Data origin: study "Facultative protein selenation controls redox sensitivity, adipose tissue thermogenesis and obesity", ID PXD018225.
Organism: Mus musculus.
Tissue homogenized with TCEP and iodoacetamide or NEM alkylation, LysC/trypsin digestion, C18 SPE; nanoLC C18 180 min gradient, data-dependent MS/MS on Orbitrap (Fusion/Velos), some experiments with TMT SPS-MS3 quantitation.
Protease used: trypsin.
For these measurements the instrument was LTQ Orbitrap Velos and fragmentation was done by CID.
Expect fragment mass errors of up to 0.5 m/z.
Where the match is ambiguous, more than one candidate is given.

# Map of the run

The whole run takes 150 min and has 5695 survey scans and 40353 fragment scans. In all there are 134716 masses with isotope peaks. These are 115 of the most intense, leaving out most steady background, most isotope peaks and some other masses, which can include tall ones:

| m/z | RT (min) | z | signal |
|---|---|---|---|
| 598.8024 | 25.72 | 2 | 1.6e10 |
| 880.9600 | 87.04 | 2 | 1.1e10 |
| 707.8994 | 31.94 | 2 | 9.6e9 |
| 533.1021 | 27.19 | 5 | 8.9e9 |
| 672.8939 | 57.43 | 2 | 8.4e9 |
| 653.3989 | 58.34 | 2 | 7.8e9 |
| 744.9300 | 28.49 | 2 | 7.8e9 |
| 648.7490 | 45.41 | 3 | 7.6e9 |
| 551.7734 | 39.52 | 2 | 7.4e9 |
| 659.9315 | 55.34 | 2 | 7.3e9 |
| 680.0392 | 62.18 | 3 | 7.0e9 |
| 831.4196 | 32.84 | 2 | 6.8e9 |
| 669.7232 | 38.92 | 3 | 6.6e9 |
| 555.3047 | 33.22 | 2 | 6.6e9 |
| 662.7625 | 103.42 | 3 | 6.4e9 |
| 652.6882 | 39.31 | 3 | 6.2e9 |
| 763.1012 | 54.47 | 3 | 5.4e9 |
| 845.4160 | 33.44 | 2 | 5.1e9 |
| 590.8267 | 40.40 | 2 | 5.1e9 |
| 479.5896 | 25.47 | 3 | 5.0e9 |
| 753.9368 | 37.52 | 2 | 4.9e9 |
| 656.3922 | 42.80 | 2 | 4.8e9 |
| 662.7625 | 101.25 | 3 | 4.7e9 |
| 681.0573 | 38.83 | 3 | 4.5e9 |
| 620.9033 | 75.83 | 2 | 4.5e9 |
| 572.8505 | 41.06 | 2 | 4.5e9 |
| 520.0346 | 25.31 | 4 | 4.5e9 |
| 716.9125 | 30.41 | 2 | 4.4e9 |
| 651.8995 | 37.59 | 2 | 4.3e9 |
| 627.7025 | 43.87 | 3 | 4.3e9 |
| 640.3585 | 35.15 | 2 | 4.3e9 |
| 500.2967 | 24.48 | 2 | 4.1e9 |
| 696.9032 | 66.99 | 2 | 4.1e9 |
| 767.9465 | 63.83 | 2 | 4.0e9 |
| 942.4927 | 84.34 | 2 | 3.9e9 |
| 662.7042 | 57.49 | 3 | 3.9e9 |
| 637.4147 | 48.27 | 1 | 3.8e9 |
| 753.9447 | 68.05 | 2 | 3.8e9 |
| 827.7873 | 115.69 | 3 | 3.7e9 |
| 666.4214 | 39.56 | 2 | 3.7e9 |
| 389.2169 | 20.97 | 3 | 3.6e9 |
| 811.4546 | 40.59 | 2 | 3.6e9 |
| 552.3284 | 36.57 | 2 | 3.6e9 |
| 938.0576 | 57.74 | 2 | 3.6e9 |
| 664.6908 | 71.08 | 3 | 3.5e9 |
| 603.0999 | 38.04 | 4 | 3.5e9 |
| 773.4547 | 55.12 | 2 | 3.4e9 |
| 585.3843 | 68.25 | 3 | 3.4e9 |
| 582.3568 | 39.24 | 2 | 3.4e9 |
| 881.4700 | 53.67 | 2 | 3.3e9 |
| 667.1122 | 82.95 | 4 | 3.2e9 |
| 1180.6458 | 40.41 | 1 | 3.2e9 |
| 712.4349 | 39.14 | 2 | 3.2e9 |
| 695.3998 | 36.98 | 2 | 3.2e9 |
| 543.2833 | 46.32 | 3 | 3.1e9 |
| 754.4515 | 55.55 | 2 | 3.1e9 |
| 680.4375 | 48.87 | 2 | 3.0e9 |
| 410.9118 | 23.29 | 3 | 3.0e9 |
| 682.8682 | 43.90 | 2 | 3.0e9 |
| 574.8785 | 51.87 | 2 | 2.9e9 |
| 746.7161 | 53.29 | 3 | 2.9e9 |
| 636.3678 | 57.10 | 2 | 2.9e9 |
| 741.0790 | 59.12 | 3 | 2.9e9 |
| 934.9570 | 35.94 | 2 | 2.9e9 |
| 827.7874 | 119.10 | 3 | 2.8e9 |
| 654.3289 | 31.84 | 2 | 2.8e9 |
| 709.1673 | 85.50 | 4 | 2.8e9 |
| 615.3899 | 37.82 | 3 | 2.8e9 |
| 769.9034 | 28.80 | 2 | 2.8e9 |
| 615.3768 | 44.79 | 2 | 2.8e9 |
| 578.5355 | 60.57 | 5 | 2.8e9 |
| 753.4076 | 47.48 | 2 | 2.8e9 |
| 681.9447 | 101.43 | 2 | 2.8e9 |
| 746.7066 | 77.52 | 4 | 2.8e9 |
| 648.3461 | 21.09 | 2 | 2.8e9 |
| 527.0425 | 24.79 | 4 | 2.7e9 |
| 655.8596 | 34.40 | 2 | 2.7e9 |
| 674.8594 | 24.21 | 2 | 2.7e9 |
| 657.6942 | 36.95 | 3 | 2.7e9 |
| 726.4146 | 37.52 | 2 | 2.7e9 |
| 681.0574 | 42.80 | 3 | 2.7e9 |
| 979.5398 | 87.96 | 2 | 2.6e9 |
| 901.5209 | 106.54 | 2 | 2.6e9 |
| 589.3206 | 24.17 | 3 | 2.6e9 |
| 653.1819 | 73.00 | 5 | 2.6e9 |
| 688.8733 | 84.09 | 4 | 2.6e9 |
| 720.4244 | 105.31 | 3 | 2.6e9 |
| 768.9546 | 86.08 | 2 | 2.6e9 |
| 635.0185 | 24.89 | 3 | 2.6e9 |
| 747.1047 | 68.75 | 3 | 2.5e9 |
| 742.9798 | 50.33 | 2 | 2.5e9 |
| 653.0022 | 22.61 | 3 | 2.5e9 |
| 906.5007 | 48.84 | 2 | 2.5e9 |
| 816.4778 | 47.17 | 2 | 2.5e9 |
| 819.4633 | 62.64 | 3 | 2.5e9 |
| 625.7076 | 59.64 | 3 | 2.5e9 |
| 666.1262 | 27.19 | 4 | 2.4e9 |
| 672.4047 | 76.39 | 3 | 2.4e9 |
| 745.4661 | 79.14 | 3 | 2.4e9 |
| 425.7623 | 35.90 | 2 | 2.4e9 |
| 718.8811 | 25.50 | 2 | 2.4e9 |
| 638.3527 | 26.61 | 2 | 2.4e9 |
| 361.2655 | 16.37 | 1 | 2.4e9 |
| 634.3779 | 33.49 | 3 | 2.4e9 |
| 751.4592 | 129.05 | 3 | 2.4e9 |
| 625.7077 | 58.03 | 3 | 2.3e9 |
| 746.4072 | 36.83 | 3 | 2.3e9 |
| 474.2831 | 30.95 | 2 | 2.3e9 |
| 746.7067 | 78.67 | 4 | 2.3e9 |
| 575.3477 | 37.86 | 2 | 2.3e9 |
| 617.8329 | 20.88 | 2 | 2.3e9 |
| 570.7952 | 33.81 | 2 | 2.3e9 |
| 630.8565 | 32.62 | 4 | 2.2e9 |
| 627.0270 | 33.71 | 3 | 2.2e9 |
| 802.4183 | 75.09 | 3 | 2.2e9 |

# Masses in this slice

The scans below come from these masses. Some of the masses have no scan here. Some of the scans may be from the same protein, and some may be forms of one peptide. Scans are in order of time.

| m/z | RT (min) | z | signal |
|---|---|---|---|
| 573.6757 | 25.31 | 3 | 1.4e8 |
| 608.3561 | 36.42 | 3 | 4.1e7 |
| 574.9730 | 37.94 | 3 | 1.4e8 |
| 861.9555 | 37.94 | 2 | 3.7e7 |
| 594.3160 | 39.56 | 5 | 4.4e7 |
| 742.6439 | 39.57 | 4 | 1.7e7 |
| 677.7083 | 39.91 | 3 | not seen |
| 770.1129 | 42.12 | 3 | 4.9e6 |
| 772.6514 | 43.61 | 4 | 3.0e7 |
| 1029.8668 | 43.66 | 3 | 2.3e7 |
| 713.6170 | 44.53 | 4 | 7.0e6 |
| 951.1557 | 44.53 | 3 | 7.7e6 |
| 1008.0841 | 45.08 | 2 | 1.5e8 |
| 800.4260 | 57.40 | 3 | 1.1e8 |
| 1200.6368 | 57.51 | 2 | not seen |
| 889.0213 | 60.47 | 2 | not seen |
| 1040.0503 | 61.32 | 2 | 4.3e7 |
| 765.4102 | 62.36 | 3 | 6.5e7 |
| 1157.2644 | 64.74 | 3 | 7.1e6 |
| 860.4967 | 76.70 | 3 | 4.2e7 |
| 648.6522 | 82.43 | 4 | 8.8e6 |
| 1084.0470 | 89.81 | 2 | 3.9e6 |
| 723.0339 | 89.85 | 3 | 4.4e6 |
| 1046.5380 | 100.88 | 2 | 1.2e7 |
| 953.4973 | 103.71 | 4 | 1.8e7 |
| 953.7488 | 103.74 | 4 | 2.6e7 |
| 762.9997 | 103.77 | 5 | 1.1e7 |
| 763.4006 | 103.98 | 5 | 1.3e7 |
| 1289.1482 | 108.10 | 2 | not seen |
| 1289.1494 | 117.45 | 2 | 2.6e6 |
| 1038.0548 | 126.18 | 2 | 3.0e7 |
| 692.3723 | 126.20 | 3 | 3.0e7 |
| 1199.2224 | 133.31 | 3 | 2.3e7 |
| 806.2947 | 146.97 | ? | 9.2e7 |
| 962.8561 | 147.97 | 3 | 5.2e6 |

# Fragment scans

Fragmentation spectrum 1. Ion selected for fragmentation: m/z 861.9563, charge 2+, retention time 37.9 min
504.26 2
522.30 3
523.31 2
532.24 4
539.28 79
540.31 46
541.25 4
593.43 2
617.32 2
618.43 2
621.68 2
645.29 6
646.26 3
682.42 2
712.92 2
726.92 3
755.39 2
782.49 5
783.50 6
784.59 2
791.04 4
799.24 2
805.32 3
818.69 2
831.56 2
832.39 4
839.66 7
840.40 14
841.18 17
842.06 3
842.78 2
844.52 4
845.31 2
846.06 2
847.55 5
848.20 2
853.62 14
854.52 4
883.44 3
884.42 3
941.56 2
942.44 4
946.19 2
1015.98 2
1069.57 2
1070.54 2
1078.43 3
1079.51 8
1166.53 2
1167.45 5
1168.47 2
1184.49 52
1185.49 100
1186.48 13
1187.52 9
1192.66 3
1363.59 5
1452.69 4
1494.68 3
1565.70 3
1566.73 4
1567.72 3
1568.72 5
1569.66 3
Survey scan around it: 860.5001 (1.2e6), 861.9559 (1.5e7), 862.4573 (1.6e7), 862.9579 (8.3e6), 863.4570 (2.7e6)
Peak identities: {"y5": 539.28, "y7 +WD": 840.40, "y8 +T": 941.56, "y9 +H": 1078.43, "b3 +[TMT6plex]-MGN": 532.24, "b4 +L": 645.29, "b5 +H": 782.49, "b6 +T": 883.44, "b7 +W": 1069.57, "b8 +D": 1184.49, "y5-NH3": 522.30, "b8-H2O": 1166.53, "b8-NH3": 1167.45, "a3": 504.26, "a4": 617.32, "prec-NH3 2+": 853.62, "b4 isotope": 646.26, "b8-NH3 isotope": 1168.47}
Possible peptides: {"[TMT6plex]-MGNLHTWDGPLPR": "near certain, 99%"}
Protein: Alpha-N-acetylglucosaminidase (Naglu, O88325)

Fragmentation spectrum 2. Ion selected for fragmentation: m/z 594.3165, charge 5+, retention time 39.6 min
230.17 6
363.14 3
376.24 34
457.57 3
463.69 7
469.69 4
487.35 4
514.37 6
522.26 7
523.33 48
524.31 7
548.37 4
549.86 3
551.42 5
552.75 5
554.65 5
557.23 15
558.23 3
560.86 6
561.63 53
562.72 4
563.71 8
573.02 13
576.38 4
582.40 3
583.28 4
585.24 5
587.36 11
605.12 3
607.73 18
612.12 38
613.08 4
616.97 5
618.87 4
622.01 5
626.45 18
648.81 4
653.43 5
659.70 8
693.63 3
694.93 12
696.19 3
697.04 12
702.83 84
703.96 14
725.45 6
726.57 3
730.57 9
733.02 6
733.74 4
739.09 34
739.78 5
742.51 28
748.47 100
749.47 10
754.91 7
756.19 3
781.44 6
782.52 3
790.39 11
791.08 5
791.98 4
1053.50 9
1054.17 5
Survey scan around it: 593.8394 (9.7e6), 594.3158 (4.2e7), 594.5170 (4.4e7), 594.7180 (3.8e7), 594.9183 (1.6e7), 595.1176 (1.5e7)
Peak identities: {"y1 +K[TMT6plex]": 376.24, "y2 +F": 523.33, "y4 +MA": 725.45, "y8 2+": 626.45, "y9 2+ +H": 694.93, "y10 2+ +A": 730.57, "b2 +[TMT6plex]-YE": 522.26, "b5 2+ +NEK[TMT6plex]": 561.63, "b9 2+": 754.91, "b10 2+ +A": 790.39, "b11 3+ +H": 573.02, "b13 3+ +FL": 659.70, "b14 2+ +E": 1053.50, "b14 3+": 702.83, "b15 3+ +H": 748.47, "y3-H2O": 576.38, "y2 isotope": 524.31, "y4 isotope": 726.57}
Possible peptides: {"[TMT6plex]-YENEK[TMT6plex]NNGTAHFLEHMAFK[TMT6plex]": "near certain, 99%"}
Protein: Mitochondrial-processing peptidase subunit beta (Pmpcb, Q9CXT8)

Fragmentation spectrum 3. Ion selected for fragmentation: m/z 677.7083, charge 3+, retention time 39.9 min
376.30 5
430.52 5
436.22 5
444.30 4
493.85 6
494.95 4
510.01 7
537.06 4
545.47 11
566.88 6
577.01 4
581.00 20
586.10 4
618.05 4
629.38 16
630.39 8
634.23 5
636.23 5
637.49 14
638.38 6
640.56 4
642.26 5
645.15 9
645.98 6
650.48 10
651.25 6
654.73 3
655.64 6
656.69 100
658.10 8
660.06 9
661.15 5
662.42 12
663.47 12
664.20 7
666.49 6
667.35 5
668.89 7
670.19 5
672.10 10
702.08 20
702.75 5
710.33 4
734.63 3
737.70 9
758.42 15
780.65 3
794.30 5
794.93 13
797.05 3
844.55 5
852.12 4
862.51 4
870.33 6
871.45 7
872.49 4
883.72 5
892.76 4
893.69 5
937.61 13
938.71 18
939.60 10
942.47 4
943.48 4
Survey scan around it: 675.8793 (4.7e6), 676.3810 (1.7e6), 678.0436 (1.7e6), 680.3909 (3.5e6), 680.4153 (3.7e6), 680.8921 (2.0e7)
Peak identities: {"y7": 758.42, "y8 +L": 871.45, "y9 +A": 942.47, "b7 2+": 545.47, "b8 2+ +A": 581.00, "b9 2+ +L": 637.49, "b10 2+ +E": 702.08, "b11 2+ +A": 737.70, "y6 or y12 2+": 629.38, "prec-H2O 3+": 672.10, "y8 isotope": 872.49}
Possible peptides: {"[TMT6plex]-YRPQIMAALEANPTAR": "near certain, 99%"}
Protein: Plexin-D1 (Plxnd1, Q3UH93)

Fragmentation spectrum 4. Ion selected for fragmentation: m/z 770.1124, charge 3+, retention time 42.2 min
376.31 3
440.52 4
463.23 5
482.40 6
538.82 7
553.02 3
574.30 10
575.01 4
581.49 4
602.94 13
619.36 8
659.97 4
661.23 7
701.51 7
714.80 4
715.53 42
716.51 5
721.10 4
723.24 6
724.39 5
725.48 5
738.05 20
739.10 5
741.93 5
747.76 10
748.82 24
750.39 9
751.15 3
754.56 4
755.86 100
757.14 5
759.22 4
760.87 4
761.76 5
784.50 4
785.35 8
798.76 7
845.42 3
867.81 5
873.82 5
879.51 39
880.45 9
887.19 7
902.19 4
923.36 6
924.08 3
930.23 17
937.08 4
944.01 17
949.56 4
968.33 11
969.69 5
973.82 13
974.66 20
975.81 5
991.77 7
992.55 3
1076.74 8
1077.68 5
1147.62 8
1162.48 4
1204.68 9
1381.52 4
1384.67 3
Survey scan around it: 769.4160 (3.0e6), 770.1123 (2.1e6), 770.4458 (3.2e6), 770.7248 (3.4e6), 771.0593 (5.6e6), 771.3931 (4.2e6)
Peak identities: {"y1 +K[TMT6plex]": 376.31, "y2 +S": 463.23, "y4 +GV": 619.36, "y6 +PY": 879.51, "y8 2+ +PQ": 553.02, "y9 2+ +G": 581.49, "b4 2+": 482.40, "b5 +L": 1076.74, "b5 2+": 538.82, "b6 +A": 1147.62, "b6 2+": 574.30, "b7 +G": 1204.68, "b7 2+": 602.94, "b9 2+ +PQ": 715.53, "b11 2+ +PY": 845.42, "b2-NH3": 701.51, "y6 isotope": 880.45, "b5 isotope": 1077.68}
Possible peptides: {"[TMT6plex]-K[TMT6plex]MNMLAGPQPYGVSK[TMT6plex]": "near certain, 99%"}
Protein: 182 kDa tankyrase-1-binding protein (Tnks1bp1, P58871)

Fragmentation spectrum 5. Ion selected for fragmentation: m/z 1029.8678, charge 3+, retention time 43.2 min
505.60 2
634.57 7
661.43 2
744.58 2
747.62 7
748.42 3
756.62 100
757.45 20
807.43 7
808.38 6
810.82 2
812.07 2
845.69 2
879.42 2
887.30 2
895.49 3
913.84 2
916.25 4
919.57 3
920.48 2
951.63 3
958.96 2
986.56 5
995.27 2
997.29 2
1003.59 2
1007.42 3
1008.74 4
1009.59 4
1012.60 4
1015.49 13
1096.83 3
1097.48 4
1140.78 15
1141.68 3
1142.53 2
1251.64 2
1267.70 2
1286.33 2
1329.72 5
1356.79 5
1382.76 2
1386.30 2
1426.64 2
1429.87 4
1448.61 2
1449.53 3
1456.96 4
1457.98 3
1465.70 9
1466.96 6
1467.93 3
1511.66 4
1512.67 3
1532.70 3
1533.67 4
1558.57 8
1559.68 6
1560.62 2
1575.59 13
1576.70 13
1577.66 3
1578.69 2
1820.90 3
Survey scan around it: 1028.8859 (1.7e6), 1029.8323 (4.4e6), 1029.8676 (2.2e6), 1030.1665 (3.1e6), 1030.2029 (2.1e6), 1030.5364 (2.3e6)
Peak identities: {"y4": 1009.59, "y6 +EE": 1267.70, "y6 2+": 634.57, "y7 +D": 1382.76, "y11 2+": 919.57, "y15 2+": 1140.78, "y19 2+": 1329.72, "y20 2+ +L": 1386.30, "b5": 661.43, "b7 +FS": 895.49, "b12": 1449.53, "b15 +QQD": 1820.90, "b20 2+": 1356.79}
Possible peptides: {"[TMT6plex]-SLSSGFSPEEAQQQDEEFEK[TMT6plex]K[TMT6plex]": "near certain, 99%"}
Protein: 182 kDa tankyrase-1-binding protein (Tnks1bp1, P58871)

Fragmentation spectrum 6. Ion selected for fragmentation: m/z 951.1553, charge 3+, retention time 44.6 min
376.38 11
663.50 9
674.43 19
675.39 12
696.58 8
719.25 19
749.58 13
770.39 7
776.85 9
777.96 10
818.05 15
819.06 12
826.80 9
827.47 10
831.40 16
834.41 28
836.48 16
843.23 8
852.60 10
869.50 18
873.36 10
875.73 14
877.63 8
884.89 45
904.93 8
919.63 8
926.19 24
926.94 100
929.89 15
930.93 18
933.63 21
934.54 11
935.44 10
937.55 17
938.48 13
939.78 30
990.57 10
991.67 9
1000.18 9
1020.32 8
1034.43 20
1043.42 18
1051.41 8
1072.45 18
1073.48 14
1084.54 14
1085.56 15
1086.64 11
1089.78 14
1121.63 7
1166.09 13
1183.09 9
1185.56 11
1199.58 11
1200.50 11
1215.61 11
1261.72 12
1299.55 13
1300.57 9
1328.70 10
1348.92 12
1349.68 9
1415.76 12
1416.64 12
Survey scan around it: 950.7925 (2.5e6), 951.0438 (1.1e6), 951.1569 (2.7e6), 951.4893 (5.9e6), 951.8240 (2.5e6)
Peak identities: {"y1 +K[TMT6plex]": 376.38, "y5": 749.58, "y6 +S": 836.48, "y7 +T": 937.55, "y8 +F": 1084.54, "y9 +D": 1199.58, "y10 +E": 1328.70, "y11 +S": 1415.76, "y12 2+ +H": 776.85, "y18 2+": 1089.78, "b4": 674.43, "b8": 1072.45, "b9 +L": 1185.56, "b10 +N": 1299.55, "b11 2+ +H": 719.25, "b13 2+ +SE": 826.80, "b14 2+ +D": 884.89, "y7-H2O": 919.63, "b13-H2O 2+": 818.05, "y7 isotope": 938.48, "b8 isotope": 1073.48, "b10 isotope": 1300.57, "y11 isotope": 1416.64}
Possible peptides: {"[TMT6plex]-TLTEPSVDLNHSEDFTSSSAQK[TMT6plex]": "near certain, 99%"}
Protein: Rapamycin-insensitive companion of mTOR (Rictor, Q6QI06)

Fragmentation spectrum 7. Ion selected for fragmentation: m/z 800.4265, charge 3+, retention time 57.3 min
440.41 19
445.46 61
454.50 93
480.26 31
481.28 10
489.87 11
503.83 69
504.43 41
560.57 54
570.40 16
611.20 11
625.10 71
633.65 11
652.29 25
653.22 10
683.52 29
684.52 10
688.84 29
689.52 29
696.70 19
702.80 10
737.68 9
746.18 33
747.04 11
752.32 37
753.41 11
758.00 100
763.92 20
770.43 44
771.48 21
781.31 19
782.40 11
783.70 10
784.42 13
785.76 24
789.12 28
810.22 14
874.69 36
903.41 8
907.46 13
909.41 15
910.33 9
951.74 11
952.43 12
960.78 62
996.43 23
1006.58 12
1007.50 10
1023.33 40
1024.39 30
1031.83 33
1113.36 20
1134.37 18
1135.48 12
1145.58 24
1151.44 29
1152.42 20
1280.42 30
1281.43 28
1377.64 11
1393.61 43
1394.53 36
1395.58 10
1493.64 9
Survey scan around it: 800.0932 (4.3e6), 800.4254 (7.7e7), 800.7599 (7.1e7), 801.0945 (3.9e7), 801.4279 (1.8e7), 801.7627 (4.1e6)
Peak identities: {"y4": 480.26, "y6 +GD": 652.29, "y7 +E": 781.31, "y8 +Q": 909.41, "y9 +N": 1023.33, "y10 +Q": 1151.44, "y11 +E": 1280.42, "y12 +L": 1393.61, "b4": 570.40, "b5 +I": 683.52, "b6 +S": 770.43, "b7 +H": 907.46, "b7 2+": 454.50, "b8 +V": 1006.58, "b8 2+": 503.83, "b9 2+ +L": 560.57, "b10 2+ +E": 625.10, "b12 2+ +QN": 746.18, "b13 2+ +Q": 810.22, "b14 2+ +E": 874.69, "b15 2+ +G": 903.41, "b16 2+ +D": 960.78, "b17 2+ +A": 996.43, "b18 2+ +A": 1031.83, "b19 2+ +Y": 1113.36, "y4 isotope": 481.28, "y6 isotope": 653.22, "b5 isotope": 684.52, "b6 isotope": 771.48, "y7 isotope": 782.40, "y8 isotope": 910.33, "b8 isotope": 1007.50, "y9 isotope": 1024.39, "y10 isotope": 1152.42, "y11 isotope": 1281.43, "y12 isotope": 1394.53}
Possible peptides: {"[TMT6plex]-AVGLISHVLEQNQEGDAAYR": "near certain, 99%"}
Protein: Methylglutaconyl-CoA hydratase, mitochondrial (Auh, Q9JLZ3)

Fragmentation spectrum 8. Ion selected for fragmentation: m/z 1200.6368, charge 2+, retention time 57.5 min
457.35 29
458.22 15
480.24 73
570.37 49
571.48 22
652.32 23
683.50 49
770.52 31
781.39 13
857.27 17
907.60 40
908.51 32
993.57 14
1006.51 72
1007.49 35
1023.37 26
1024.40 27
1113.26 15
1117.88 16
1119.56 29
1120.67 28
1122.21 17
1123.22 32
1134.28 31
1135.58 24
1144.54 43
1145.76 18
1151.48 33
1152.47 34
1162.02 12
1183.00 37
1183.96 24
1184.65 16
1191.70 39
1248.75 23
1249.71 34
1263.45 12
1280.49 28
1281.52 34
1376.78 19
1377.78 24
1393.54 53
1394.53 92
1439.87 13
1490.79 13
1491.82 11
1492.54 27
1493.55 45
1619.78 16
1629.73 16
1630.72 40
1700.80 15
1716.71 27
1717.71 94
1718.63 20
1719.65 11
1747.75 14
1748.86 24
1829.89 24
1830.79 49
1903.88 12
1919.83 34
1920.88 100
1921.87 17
Peak identities: {"y4": 480.24, "y6 +GD": 652.32, "y7 +E": 781.39, "y9 +NQ": 1023.37, "y10 +Q": 1151.48, "y11 +E": 1280.49, "y12 +L": 1393.54, "y13 +V": 1492.54, "y14 +H": 1629.73, "y15 +S": 1716.71, "y16 +I": 1829.89, "b3 +[TMT6plex]-AVG": 457.35, "b4 +L": 570.37, "b5 +I": 683.50, "b6 +S": 770.52, "b7 +H": 907.60, "b8 +V": 1006.51, "b9 +L": 1119.56, "b10 +E": 1248.75, "b11 +Q": 1376.78, "b12 +N": 1490.79, "b14 +QE": 1747.75, "b16 +GD": 1919.83, "b19 2+ +AAY": 1113.26, "y11-NH3": 1263.45, "b4 isotope": 571.48, "b8 isotope": 1007.49, "b12 isotope": 1491.82}
Possible peptides: {"[TMT6plex]-AVGLISHVLEQNQEGDAAYR with an M+1 precursor": "likely, 65%", "[TMT6plex]-AVGLISHVLEQNQ[Deamidated]EGDAAYR": "long shot, 15%", "[TMT6plex]-AVGLISHVLEQN[Deamidated]QEGDAAYR": "long shot, 10%", "[TMT6plex]-AVGLISHVLEQ[Deamidated]NQEGDAAYR": "long shot, 5%"}
The 1 Da shift has two readings: isotope or deamidation.
Protein: Methylglutaconyl-CoA hydratase, mitochondrial (Auh, Q9JLZ3)

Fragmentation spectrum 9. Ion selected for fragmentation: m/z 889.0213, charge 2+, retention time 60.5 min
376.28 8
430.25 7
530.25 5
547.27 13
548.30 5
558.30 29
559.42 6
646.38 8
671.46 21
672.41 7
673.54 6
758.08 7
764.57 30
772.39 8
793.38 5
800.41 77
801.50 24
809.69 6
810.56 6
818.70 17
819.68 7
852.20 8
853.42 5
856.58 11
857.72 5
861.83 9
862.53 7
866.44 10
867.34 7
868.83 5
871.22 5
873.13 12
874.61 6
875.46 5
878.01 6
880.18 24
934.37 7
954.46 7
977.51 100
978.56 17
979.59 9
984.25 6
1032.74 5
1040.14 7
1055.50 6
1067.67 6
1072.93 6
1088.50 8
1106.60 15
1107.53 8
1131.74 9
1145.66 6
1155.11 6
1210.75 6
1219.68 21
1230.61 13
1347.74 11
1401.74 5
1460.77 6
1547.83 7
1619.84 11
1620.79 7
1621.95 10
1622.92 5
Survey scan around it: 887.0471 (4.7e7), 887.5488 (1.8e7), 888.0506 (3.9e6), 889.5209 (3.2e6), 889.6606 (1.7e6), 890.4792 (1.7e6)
Peak identities: {"y1 +K[TMT6plex]": 376.28, "y3 +GN": 547.27, "y4 +V": 646.38, "y5 +F": 793.38, "y7 +PS": 977.51, "y8 +E": 1106.60, "y9 +L": 1219.68, "y10 +Q": 1347.74, "y11 +L": 1460.77, "b2 +[TMT6plex]-SL": 430.25, "b3 +Q": 558.30, "b4 +L": 671.46, "b5 +E": 800.41, "b8 +PSF": 1131.74, "b9 +V": 1230.61, "b11 +GN": 1401.74, "y6-H2O": 862.53, "y8-H2O": 1088.50, "a5": 772.39, "prec-H2O 2+": 880.18, "y3 isotope": 548.30, "b3 isotope": 559.42, "b4 isotope": 672.41, "b5 isotope": 801.50, "y7 isotope": 978.56, "y8 isotope": 1107.53}
Possible peptides: {"[TMT6plex]-SLQLEPSFVGNK[TMT6plex]": "near certain, 99%"}
Protein: Rapamycin-insensitive companion of mTOR (Rictor, Q6QI06)

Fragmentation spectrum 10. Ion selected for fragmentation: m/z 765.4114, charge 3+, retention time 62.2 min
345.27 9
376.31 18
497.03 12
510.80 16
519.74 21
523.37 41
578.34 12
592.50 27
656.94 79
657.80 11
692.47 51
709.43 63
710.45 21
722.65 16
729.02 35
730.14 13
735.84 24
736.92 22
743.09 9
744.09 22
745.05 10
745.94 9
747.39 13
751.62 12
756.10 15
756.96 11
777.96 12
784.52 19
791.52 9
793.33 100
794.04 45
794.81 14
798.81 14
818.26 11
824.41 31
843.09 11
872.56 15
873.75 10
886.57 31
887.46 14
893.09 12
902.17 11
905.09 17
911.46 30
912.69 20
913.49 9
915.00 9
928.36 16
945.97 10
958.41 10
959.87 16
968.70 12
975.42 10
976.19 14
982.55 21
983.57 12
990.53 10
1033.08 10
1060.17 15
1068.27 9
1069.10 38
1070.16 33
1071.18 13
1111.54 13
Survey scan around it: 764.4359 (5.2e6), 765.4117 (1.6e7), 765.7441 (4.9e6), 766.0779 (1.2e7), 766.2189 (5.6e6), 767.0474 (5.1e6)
Peak identities: {"y1 +K[TMT6plex]": 376.31, "y2 +F": 523.37, "y3 +W": 709.43, "y4 +D": 824.41, "y5 +S": 911.46, "y6 +A": 982.55, "y7 +E": 1111.54, "b1 +[TMT6plex]-D": 345.27, "b5 2+": 510.80, "b6 2+ +Y": 592.50, "b7 2+ +E": 656.94, "b8 2+ +A": 692.47, "b9 2+ +S": 735.84, "b10 2+ +D": 793.33, "b11 2+ +W": 886.57, "b10-H2O 2+": 784.52, "y3 isotope": 710.45, "y6 isotope": 983.57}
Possible peptides: {"[TMT6plex]-DK[TMT6plex]GNFYEASDWFK[TMT6plex]": "near certain, 99%"}
Protein: RNA polymerase-associated protein CTR9 homolog (Ctr9, Q62018)

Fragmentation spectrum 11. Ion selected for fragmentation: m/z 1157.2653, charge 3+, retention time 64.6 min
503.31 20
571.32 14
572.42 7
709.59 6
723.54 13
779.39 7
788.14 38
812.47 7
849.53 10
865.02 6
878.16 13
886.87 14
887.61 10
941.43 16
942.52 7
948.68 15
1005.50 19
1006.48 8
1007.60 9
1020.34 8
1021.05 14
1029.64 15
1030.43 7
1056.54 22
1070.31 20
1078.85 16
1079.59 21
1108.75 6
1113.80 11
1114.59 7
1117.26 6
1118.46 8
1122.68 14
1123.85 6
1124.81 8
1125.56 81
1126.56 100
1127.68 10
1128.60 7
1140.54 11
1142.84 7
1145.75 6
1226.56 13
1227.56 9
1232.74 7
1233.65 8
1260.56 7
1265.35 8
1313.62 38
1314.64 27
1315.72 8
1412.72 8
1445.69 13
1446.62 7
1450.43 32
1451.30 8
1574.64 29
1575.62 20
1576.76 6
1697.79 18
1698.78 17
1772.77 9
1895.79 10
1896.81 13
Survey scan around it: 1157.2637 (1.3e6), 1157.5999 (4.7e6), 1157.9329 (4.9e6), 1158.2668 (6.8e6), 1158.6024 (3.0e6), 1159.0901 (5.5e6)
Peak identities: {"y5": 571.32, "y9": 941.43, "y11 +PS": 1125.56, "y12 +T": 1226.56, "y13 +S": 1313.62, "y14 +V": 1412.72, "y17 +PST": 1697.79, "y17 2+": 849.53, "y19 +PT": 1895.79, "y19 2+": 948.68, "b7": 1005.50, "b7 2+": 503.31, "b8 +I": 1118.46, "b12": 1445.69, "b12 2+": 723.54, "b13 +E": 1574.64, "b13 2+": 788.14, "b15 +PT": 1772.77, "b15 2+": 886.87, "b18 2+ +PST": 1029.64, "b19 2+ +V": 1078.85, "b20 2+ +S": 1122.68, "b23 2+ +TPS": 1265.35, "b27 2+": 1450.43, "b18-H2O 2+": 1020.34, "y9 isotope": 942.52, "b7 isotope": 1006.48, "y12 isotope": 1227.56, "y13 isotope": 1314.64, "b12 isotope": 1446.62, "b13 isotope": 1575.62, "y17 isotope": 1698.78, "y19 isotope": 1896.81}
Possible peptides: {"[TMT6plex]-RDTSSNDINGGVEPTPSTVSTPSPSADLLGLR": "very likely, 90%"}
Protein: AP-2 complex subunit alpha-1 (Ap2a1, P17426)

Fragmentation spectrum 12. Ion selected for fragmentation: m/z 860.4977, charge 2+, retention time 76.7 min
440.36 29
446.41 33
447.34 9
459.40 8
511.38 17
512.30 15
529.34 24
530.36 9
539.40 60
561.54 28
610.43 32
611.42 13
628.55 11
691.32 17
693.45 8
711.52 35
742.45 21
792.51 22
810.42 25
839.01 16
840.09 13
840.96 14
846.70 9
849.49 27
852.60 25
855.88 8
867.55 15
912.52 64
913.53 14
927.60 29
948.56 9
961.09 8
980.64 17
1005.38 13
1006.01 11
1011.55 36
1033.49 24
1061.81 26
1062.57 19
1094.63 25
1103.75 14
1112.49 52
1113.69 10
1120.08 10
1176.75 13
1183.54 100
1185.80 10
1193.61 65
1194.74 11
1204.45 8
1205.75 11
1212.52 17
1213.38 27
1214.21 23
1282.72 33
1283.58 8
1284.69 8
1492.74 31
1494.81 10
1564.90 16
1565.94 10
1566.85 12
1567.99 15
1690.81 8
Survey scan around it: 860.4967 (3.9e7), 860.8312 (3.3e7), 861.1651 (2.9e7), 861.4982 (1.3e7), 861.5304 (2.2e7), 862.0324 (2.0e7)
Peak identities: -
Possible peptides: no reliable match

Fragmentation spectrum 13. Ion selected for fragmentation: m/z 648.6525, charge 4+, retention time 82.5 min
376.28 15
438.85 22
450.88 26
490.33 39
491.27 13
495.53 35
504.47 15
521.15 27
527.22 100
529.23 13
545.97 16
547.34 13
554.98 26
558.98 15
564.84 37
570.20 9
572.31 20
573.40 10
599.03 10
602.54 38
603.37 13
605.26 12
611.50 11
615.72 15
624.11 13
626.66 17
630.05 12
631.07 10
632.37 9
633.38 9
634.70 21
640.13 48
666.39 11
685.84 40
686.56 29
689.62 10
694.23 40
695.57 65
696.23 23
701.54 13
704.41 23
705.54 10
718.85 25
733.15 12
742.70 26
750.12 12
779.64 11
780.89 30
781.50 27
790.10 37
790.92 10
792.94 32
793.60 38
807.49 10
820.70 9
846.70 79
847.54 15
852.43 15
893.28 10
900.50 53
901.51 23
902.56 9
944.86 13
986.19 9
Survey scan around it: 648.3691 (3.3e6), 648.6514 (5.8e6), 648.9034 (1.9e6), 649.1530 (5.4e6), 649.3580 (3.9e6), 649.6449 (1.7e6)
Peak identities: {"y1 +K[TMT6plex]": 376.28, "y2 +N": 490.33, "y4 +TI": 704.41, "y6 +PV": 900.50, "y9 2+ +LK[TMT6plex]L": 742.70, "y9 3+": 495.53, "y10 2+ +T": 792.94, "y12 2+ +SL": 893.28, "b6": 807.49, "b9 2+ +SLT": 554.98, "b10 2+ +L": 611.50, "b11 2+ +K[TMT6plex]": 790.10, "b12 2+ +L": 846.70, "b14 2+ +PV": 944.86, "b10-H2O 2+": 602.54, "y2 isotope": 491.27, "y4 isotope": 705.54, "y6 isotope": 901.51}
Possible peptides: {"[TMT6plex]-YGGTAQSLTLK[TMT6plex]LPVTINK[TMT6plex]": "near certain, 99%"}
Protein: AP-2 complex subunit alpha-1 (Ap2a1, P17426)

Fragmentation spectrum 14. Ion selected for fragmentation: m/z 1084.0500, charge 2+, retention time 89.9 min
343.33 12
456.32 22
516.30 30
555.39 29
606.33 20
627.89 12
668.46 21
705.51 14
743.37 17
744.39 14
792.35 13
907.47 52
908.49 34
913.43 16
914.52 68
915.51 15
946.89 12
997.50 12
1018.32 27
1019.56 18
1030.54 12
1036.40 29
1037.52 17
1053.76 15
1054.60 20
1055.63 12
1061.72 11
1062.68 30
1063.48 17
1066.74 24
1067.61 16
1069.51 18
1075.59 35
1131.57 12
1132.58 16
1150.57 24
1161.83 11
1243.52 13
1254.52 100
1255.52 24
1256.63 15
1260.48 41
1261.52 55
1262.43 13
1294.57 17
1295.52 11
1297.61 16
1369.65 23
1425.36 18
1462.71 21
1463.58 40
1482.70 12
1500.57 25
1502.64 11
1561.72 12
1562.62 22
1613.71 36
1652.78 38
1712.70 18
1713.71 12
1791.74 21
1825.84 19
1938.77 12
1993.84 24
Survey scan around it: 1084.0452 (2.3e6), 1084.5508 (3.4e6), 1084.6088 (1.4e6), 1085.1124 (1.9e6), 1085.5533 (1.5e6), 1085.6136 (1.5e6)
Peak identities: {"y7": 743.37, "y10 +LFQ": 1131.57, "y11 +E": 1260.48, "y13 +SD": 1462.71, "y14 +V": 1561.72, "b3 +[TMT6plex]-FTQ": 606.33, "b4 +V": 705.51, "b5 +S": 792.35, "b6 +D": 907.47, "b7 +E": 1036.40, "y11-NH3": 1243.52, "b8-NH3": 1132.58, "b11-H2O": 1463.58, "y9 or b7-H2O": 1018.32, "b6 isotope": 908.49, "b7 isotope": 1037.52}
Possible peptides: {"[TMT6plex]-FTQVSDELFQGGPNWGR": "very likely, 90%"}
Protein: Bcl-2-like protein 2 (Bcl2l2, P70345)

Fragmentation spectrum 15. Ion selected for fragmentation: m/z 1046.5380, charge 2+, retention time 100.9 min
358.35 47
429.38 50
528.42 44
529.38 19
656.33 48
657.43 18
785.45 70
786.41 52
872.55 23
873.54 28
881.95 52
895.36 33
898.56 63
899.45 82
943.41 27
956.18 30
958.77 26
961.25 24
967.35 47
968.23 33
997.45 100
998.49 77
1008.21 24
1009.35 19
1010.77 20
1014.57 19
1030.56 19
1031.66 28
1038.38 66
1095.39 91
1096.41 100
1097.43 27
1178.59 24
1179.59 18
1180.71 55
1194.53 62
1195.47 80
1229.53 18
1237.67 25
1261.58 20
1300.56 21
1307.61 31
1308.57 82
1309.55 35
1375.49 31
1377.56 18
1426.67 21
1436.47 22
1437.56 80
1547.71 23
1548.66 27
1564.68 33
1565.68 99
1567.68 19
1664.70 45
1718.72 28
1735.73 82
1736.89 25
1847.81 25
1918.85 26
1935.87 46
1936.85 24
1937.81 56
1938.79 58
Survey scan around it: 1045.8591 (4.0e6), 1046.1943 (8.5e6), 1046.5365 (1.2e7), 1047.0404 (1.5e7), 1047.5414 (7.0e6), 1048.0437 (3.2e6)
Peak identities: {"y6": 895.36, "y7 +L": 1008.21, "y8 +S": 1095.39, "y9 +V": 1194.53, "y10 +L": 1307.61, "y11 +E": 1436.47, "y12 +Q": 1564.68, "b1 +[TMT6plex]-Q": 358.35, "b2 +A": 429.38, "b3 +V": 528.42, "b4 +Q": 656.33, "b5 +E": 785.45, "b6 +L": 898.56, "b7 +V": 997.45, "y12-NH3": 1547.71, "prec-NH3 2+": 1038.38, "b3 isotope": 529.38, "b4 isotope": 657.43, "b7 isotope": 998.49, "y7 isotope": 1009.35, "y12-NH3 isotope": 1548.66}
Possible peptides: {"[TMT6plex]-QAVQELVSLC[Nethylmaleimide]YEEAR": "near certain, 99%"}
Protein: Alpha-N-acetylglucosaminidase (Naglu, O88325)

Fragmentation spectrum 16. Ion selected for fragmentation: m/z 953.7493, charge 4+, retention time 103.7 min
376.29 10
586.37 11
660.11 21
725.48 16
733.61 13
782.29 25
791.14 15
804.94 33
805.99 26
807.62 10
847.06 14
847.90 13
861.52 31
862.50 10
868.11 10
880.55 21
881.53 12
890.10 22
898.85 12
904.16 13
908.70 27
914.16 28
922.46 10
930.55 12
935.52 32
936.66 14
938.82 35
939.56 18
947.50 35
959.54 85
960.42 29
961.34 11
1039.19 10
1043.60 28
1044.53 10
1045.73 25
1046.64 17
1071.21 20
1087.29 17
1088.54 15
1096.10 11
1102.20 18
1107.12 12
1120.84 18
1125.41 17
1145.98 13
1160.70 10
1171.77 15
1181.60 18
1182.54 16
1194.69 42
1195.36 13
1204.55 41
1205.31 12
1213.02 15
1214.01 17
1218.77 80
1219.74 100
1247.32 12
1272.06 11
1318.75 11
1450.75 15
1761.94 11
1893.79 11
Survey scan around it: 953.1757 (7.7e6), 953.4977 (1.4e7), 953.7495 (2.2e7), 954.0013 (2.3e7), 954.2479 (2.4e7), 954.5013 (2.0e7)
Peak identities: {"y1 +K[TMT6plex]": 376.29, "y2 +K[TMT6plex]": 733.61, "y3 +F": 880.55, "y4 +Y": 1043.60, "y5 +Q": 1171.77, "y5 2+": 586.37, "y6 +F": 1318.75, "y6 2+": 660.11, "y7 2+ +M": 725.48, "y13 2+": 1045.73, "y14 2+ +L": 1102.20, "y16 3+ +YK[TMT6plex]": 908.70, "b7": 1088.54, "b9 2+ +YK[TMT6plex]": 804.94, "b10 2+ +L": 861.52, "b11 2+ +G": 890.10, "b12 +D": 1893.79, "b12 2+": 947.50, "b15 2+ +PEE": 1125.41, "b16 2+ +L": 1181.60, "b17 2+ +M": 1247.32, "b22 3+": 1145.98, "b12-H2O 2+ or b12-NH3 2+": 938.82, "y11 2+ or b6": 959.54, "y3 isotope": 881.53, "y4 isotope": 1044.53}
Possible peptides: {"[TMT6plex]-SQGC[Nethylmaleimide]NDEYK[TMT6plex]LGDPEELMFQYFK[TMT6plex]K[TMT6plex] with an M+1 precursor": "near certain, 99%"}
Protein: N-alpha-acetyltransferase 25, NatB auxiliary subunit (Naa25, Q8BWZ3)

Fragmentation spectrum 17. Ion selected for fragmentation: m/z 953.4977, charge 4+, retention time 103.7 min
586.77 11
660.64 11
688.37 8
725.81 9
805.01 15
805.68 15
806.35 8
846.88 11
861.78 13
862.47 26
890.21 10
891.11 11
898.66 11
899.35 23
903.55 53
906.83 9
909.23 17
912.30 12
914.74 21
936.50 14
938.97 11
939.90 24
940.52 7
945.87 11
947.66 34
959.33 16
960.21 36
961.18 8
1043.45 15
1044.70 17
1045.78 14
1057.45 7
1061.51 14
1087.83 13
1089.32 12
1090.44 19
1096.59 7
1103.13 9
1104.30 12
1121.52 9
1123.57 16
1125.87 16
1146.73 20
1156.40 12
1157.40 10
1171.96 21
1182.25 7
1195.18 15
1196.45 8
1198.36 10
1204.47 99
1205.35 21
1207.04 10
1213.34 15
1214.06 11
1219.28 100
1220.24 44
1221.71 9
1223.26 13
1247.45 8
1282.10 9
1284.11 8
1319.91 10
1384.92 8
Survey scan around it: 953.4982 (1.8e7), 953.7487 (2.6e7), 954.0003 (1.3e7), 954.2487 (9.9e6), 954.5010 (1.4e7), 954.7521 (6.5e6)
Peak identities: {"y4": 1043.45, "b6": 959.33, "b9 2+ +EYK[TMT6plex]": 805.01, "b11 2+ +LG": 890.21, "b12 2+ +D": 947.66, "b19 2+": 1384.92}
Possible peptides: {"[TMT6plex]-SQGC[Nethylmaleimide]NDEYK[TMT6plex]LGDPEELMFQYFK[TMT6plex]K[TMT6plex]": "very likely, 90%"}
Protein: N-alpha-acetyltransferase 25, NatB auxiliary subunit (Naa25, Q8BWZ3)

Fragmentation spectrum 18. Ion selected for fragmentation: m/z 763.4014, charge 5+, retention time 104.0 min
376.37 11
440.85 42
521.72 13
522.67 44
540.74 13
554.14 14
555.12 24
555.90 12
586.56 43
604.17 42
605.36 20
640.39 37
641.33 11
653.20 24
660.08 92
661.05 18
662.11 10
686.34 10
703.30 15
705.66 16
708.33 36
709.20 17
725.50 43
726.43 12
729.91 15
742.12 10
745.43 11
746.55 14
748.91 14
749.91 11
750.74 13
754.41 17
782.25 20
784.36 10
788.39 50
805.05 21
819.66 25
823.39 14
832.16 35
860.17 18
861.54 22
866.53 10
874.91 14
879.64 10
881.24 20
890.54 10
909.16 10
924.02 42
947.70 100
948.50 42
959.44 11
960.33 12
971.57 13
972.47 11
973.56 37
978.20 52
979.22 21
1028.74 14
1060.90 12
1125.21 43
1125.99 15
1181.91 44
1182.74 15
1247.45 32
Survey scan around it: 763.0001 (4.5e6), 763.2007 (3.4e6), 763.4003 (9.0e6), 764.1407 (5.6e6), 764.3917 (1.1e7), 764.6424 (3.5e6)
Peak identities: {"y1 +K[TMT6plex]": 376.37, "y3 2+ +FK[TMT6plex]": 440.85, "y4 2+ +Y": 522.67, "y5 2+ +Q": 586.56, "y6 2+ +F": 660.08, "y7 2+ +M": 725.50, "y11 3+": 640.39, "b9 2+": 805.05, "b10 2+ +L": 861.54, "b12 2+ +GD": 947.70, "b14 2+ +PE": 1060.90, "b15 2+ +E": 1125.21, "b16 2+ +L": 1181.91, "b17 2+ +M": 1247.45, "b6 or y11 2+": 959.44}
Possible peptides: {"[TMT6plex]-SQGC[Nethylmaleimide]NDEYK[TMT6plex]LGDPEELMFQYFK[TMT6plex]K[TMT6plex] with an M+2 precursor": "very likely, 85%", "[TMT6plex]-SQGC[Nethylmaleimide]N[Deamidated]DEYK[TMT6plex]LGDPEELMFQYFK[TMT6plex]K[TMT6plex] with an M+1 precursor": "long shot, 10%"}
The 1 Da shift has two readings: isotope or deamidation.
Protein: N-alpha-acetyltransferase 25, NatB auxiliary subunit (Naa25, Q8BWZ3)

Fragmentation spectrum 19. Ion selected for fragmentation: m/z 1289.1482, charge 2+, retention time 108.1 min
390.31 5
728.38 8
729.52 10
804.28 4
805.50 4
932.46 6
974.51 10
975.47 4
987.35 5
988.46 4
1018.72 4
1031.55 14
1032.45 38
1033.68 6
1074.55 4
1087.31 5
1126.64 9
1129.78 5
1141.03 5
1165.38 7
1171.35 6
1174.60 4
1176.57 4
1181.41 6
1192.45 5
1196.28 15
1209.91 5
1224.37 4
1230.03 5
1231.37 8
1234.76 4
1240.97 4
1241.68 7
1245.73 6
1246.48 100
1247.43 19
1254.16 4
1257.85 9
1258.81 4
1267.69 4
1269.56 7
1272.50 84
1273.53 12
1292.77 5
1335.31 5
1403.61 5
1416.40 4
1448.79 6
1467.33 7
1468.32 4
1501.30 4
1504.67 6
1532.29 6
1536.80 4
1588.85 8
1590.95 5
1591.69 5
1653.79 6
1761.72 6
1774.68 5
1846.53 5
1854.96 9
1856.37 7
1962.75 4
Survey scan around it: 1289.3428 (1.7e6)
Peak identities: {"y4": 390.31, "y7 +WID": 804.28, "y9 +GL": 974.51, "y11 +TV": 1174.60, "y14 +STC[Nethylmaleimide]": 1590.95, "b8": 987.35, "b9 +S": 1074.55, "b11 +TC[Nethylmaleimide]": 1403.61, "b12 +T": 1504.67, "y9 isotope": 975.47, "b8 isotope": 988.46}
Possible peptides: {"[TMT6plex]-VASENSGLSTC[Nethylmaleimide]TVGLWIDAGSR": "very likely, 90%"}
Protein: Mitochondrial-processing peptidase subunit beta (Pmpcb, Q9CXT8)

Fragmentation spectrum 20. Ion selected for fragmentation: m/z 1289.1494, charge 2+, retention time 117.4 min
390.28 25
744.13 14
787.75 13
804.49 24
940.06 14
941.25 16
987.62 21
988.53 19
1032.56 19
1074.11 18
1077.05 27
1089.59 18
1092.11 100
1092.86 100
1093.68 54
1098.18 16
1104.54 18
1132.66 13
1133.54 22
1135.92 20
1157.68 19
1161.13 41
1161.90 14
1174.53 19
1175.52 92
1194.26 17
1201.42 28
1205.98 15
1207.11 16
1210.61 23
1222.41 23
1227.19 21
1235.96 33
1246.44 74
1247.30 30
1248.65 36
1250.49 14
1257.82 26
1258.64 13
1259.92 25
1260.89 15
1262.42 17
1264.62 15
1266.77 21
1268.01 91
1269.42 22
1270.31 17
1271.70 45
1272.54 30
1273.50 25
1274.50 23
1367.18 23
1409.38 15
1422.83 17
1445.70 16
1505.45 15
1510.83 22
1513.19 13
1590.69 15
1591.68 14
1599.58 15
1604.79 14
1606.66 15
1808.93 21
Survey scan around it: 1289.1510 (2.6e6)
The same precursor as scan 19, but 9 min later. The peaks in common include that scan's b8, y4, y7, y11 and y14.
Peak identities: {"y4": 390.28, "y7 +WID": 804.49, "y11": 1174.53, "y14 +STC[Nethylmaleimide]": 1590.69, "y20 2+": 1089.59, "b8": 987.62, "b10 +ST": 1175.52, "b10-H2O or y11-NH3": 1157.68, "y14 isotope": 1591.68}
Possible peptides: {"[TMT6plex]-VASENSGLSTC[Nethylmaleimide]TVGLWIDAGSR": "very likely, 90%"}
Protein: Mitochondrial-processing peptidase subunit beta (Pmpcb, Q9CXT8)

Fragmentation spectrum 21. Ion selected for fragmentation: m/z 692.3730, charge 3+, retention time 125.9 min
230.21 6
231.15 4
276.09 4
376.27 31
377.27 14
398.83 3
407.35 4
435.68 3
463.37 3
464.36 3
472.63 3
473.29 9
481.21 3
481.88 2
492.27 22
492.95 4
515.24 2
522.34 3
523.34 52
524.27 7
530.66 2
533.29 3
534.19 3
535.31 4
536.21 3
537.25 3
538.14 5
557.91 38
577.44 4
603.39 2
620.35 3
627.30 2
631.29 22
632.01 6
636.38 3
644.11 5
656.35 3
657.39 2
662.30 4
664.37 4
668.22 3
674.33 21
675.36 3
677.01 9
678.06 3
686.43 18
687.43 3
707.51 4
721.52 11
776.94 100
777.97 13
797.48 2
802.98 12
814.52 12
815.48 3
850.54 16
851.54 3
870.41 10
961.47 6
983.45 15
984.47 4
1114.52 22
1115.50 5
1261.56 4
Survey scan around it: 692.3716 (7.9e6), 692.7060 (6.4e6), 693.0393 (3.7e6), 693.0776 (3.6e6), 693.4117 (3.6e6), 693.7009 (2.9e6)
Peak identities: {"y1 +K[TMT6plex]": 376.27, "y2 +F": 523.34, "y3 +Y": 686.43, "y4 +Q": 814.52, "y5 +F": 961.47, "y5 2+": 481.21, "y7 2+ +LM": 603.39, "b3 +[TMT6plex]-LGD": 515.24, "b6 +PEE": 870.41, "b6 2+": 435.68, "b7 +L": 983.45, "b7 2+": 492.27, "b8 +M": 1114.52, "b8 2+": 557.91, "b9 +F": 1261.56, "b9 2+": 631.29, "b11 2+ +QY": 776.94, "b12 2+ +F": 850.54, "y4-NH3": 797.48, "y2 isotope": 524.27, "y3 isotope": 687.43, "y4 isotope": 815.48, "b7 isotope": 984.47, "b8 isotope": 1115.50}
Possible peptides: {"[TMT6plex]-LGDPEELMFQYFK[TMT6plex]": "near certain, 99%"}
Protein: N-alpha-acetyltransferase 25, NatB auxiliary subunit (Naa25, Q8BWZ3)

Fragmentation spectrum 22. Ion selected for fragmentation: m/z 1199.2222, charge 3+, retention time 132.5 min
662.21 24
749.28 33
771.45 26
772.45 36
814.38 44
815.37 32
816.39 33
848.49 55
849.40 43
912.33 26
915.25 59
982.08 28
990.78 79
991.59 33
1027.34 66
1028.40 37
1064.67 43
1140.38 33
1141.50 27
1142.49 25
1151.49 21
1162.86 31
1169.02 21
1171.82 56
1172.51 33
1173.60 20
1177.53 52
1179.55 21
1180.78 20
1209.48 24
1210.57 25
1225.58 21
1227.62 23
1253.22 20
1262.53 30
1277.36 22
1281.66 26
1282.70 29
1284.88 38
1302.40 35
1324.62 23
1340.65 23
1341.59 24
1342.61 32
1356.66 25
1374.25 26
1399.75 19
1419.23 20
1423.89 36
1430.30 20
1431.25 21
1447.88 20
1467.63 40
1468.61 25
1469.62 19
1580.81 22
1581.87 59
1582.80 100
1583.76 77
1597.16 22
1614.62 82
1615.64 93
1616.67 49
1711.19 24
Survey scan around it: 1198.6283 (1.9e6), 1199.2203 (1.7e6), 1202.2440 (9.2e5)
Peak identities: {"y4": 662.21, "y5 +S": 749.28, "y6 +Y": 912.33, "y7 +D": 1027.34, "y8 +L": 1140.38, "y10 +SL": 1340.65, "y16 2+": 990.78, "b5": 848.49, "b8 +PTY": 1209.48, "b10 +EE": 1467.63, "b11 +F": 1614.62, "b19 2+": 1227.62, "b21 2+ +LD": 1341.59, "b24 2+ +YSC[Nethylmaleimide]": 1580.81, "y7 isotope": 1028.40, "y8 isotope": 1141.50, "b10 isotope": 1468.61, "b11 isotope": 1615.64}
Possible peptides: {"[TMT6plex]-NVEFEPTYEEFPALENDSLLDYSC[Nethylmaleimide]MQR with an M+2 precursor": "very likely, 95%"}
Protein: V-type proton ATPase 116 kDa subunit a 2 (Atp6v0a2, P15920)

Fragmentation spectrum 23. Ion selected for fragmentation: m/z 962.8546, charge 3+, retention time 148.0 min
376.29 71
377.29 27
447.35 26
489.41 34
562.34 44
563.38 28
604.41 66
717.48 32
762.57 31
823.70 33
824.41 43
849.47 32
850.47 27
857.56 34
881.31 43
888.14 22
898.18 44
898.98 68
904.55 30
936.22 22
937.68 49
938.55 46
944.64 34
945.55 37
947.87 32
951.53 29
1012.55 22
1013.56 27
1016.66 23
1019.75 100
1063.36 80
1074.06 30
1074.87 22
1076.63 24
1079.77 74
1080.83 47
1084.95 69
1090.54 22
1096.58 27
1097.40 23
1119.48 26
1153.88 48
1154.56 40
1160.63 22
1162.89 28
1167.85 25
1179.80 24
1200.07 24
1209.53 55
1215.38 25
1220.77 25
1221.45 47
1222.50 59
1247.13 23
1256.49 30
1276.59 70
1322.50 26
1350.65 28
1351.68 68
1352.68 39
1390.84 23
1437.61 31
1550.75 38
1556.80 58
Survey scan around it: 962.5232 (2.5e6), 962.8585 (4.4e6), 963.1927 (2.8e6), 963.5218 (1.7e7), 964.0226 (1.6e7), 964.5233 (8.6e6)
Peak identities: {"y1 +K[TMT6plex]": 376.29, "y2 +A": 447.35, "y3 +D": 562.34, "y5 +SL": 762.57, "y6 +S": 849.47, "y7 +Y": 1012.55, "y18 2+": 1076.63, "b9": 1350.65, "b12 2+ +PVV": 823.70, "b13 2+ +D": 881.31, "b14 2+ +L": 937.68, "b18 2+": 1162.89, "b18-H2O 2+": 1153.88}
Possible peptides: {"[TMT6plex]-IYC[Nethylmaleimide]VLGAFEPVVDLYSSLDAK[TMT6plex] with an M+1 precursor": "near certain, 99%"}
Protein: N-alpha-acetyltransferase 25, NatB auxiliary subunit (Naa25, Q8BWZ3)

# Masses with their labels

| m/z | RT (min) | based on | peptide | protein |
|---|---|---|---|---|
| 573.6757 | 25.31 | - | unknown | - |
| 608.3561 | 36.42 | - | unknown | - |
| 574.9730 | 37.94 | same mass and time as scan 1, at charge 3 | [TMT6plex]-MGNLHTWDGPLPR | Naglu |
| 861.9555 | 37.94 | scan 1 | [TMT6plex]-MGNLHTWDGPLPR | Naglu |
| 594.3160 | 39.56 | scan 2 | [TMT6plex]-YENEK[TMT6plex]NNGTAHFLEHMAFK[TMT6plex] | Pmpcb |
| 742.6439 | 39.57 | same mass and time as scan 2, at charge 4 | [TMT6plex]-YENEK[TMT6plex]NNGTAHFLEHMAFK[TMT6plex] | Pmpcb |
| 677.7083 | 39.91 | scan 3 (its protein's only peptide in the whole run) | [TMT6plex]-YRPQIMAALEANPTAR | Plxnd1 (rests on one peptide) |
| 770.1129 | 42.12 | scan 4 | [TMT6plex]-K[TMT6plex]MNMLAGPQPYGVSK[TMT6plex] | Tnks1bp1 |
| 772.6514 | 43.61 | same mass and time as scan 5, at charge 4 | [TMT6plex]-SLSSGFSPEEAQQQDEEFEK[TMT6plex]K[TMT6plex] | Tnks1bp1 |
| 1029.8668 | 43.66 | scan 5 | [TMT6plex]-SLSSGFSPEEAQQQDEEFEK[TMT6plex]K[TMT6plex] | Tnks1bp1 |
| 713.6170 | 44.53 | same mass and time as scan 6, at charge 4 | [TMT6plex]-TLTEPSVDLNHSEDFTSSSAQK[TMT6plex] | Rictor |
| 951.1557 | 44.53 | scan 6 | [TMT6plex]-TLTEPSVDLNHSEDFTSSSAQK[TMT6plex] | Rictor |
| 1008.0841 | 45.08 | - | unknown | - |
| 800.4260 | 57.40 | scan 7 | [TMT6plex]-AVGLISHVLEQNQEGDAAYR | Auh |
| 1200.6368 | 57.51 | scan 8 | [TMT6plex]-AVGLISHVLEQNQEGDAAYR with an M+1 precursor (uncertain) | Auh |
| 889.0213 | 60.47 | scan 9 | [TMT6plex]-SLQLEPSFVGNK[TMT6plex] | Rictor |
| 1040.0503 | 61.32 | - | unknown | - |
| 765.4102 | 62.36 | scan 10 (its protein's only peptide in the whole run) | [TMT6plex]-DK[TMT6plex]GNFYEASDWFK[TMT6plex] | Ctr9 (rests on one peptide) |
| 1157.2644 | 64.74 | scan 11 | [TMT6plex]-RDTSSNDINGGVEPTPSTVSTPSPSADLLGLR | Ap2a1 |
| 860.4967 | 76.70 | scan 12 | unknown | - |
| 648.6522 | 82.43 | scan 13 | [TMT6plex]-YGGTAQSLTLK[TMT6plex]LPVTINK[TMT6plex] | Ap2a1 |
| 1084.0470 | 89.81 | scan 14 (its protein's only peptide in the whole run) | [TMT6plex]-FTQVSDELFQGGPNWGR | Bcl2l2 (rests on one peptide) |
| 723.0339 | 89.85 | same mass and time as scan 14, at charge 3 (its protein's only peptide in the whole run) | [TMT6plex]-FTQVSDELFQGGPNWGR | Bcl2l2 (rests on one peptide) |
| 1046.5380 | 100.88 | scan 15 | [TMT6plex]-QAVQELVSLC[Nethylmaleimide]YEEAR | Naglu |
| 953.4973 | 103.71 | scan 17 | [TMT6plex]-SQGC[Nethylmaleimide]NDEYK[TMT6plex]LGDPEELMFQYFK[TMT6plex]K[TMT6plex] | Naa25 |
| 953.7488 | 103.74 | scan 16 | [TMT6plex]-SQGC[Nethylmaleimide]NDEYK[TMT6plex]LGDPEELMFQYFK[TMT6plex]K[TMT6plex] with an M+1 precursor | Naa25 |
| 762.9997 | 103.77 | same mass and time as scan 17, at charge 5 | [TMT6plex]-SQGC[Nethylmaleimide]NDEYK[TMT6plex]LGDPEELMFQYFK[TMT6plex]K[TMT6plex] | Naa25 |
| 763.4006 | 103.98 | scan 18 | [TMT6plex]-SQGC[Nethylmaleimide]NDEYK[TMT6plex]LGDPEELMFQYFK[TMT6plex]K[TMT6plex] with an M+2 precursor | Naa25 |
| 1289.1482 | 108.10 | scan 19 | [TMT6plex]-VASENSGLSTC[Nethylmaleimide]TVGLWIDAGSR | Pmpcb |
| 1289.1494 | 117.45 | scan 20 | [TMT6plex]-VASENSGLSTC[Nethylmaleimide]TVGLWIDAGSR | Pmpcb |
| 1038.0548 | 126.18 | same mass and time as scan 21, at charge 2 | [TMT6plex]-LGDPEELMFQYFK[TMT6plex] | Naa25 |
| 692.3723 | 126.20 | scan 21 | [TMT6plex]-LGDPEELMFQYFK[TMT6plex] | Naa25 |
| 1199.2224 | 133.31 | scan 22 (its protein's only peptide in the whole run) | [TMT6plex]-NVEFEPTYEEFPALENDSLLDYSC[Nethylmaleimide]MQR with an M+2 precursor | Atp6v0a2 (rests on one peptide) |
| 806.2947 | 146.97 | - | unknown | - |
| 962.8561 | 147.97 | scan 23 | [TMT6plex]-IYC[Nethylmaleimide]VLGAFEPVVDLYSSLDAK[TMT6plex] with an M+1 precursor | Naa25 |

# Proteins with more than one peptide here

- Scans 1 and 15: 2 peptides of Alpha-N-acetylglucosaminidase (Naglu, O88325). These scans cover residues 202-214 and 564-578 of its 739 residues.
- Scans 2, 19 and 20: 2 peptides of Mitochondrial-processing peptidase subunit beta (Pmpcb, Q9CXT8). These scans cover residues 69-109 of its 489 residues.
- Scans 4 and 5: 2 peptides of 182 kDa tankyrase-1-binding protein (Tnks1bp1, P58871). These scans cover residues 80-94 and 974-994 of its 1720 residues.
- Scans 6 and 9: 2 peptides of Rapamycin-insensitive companion of mTOR (Rictor, Q6QI06). These scans cover residues 1133-1166 of its 1708 residues.
- Scans 11 and 13: 2 peptides of AP-2 complex subunit alpha-1 (Ap2a1, P17426). These scans cover residues 633-664 and 846-863 of its 977 residues.
- Scans 16, 17, 18, 21 and 23: 3 peptides of N-alpha-acetyltransferase 25, NatB auxiliary subunit (Naa25, Q8BWZ3). These scans cover residues 336-358 and 515-535 of its 972 residues.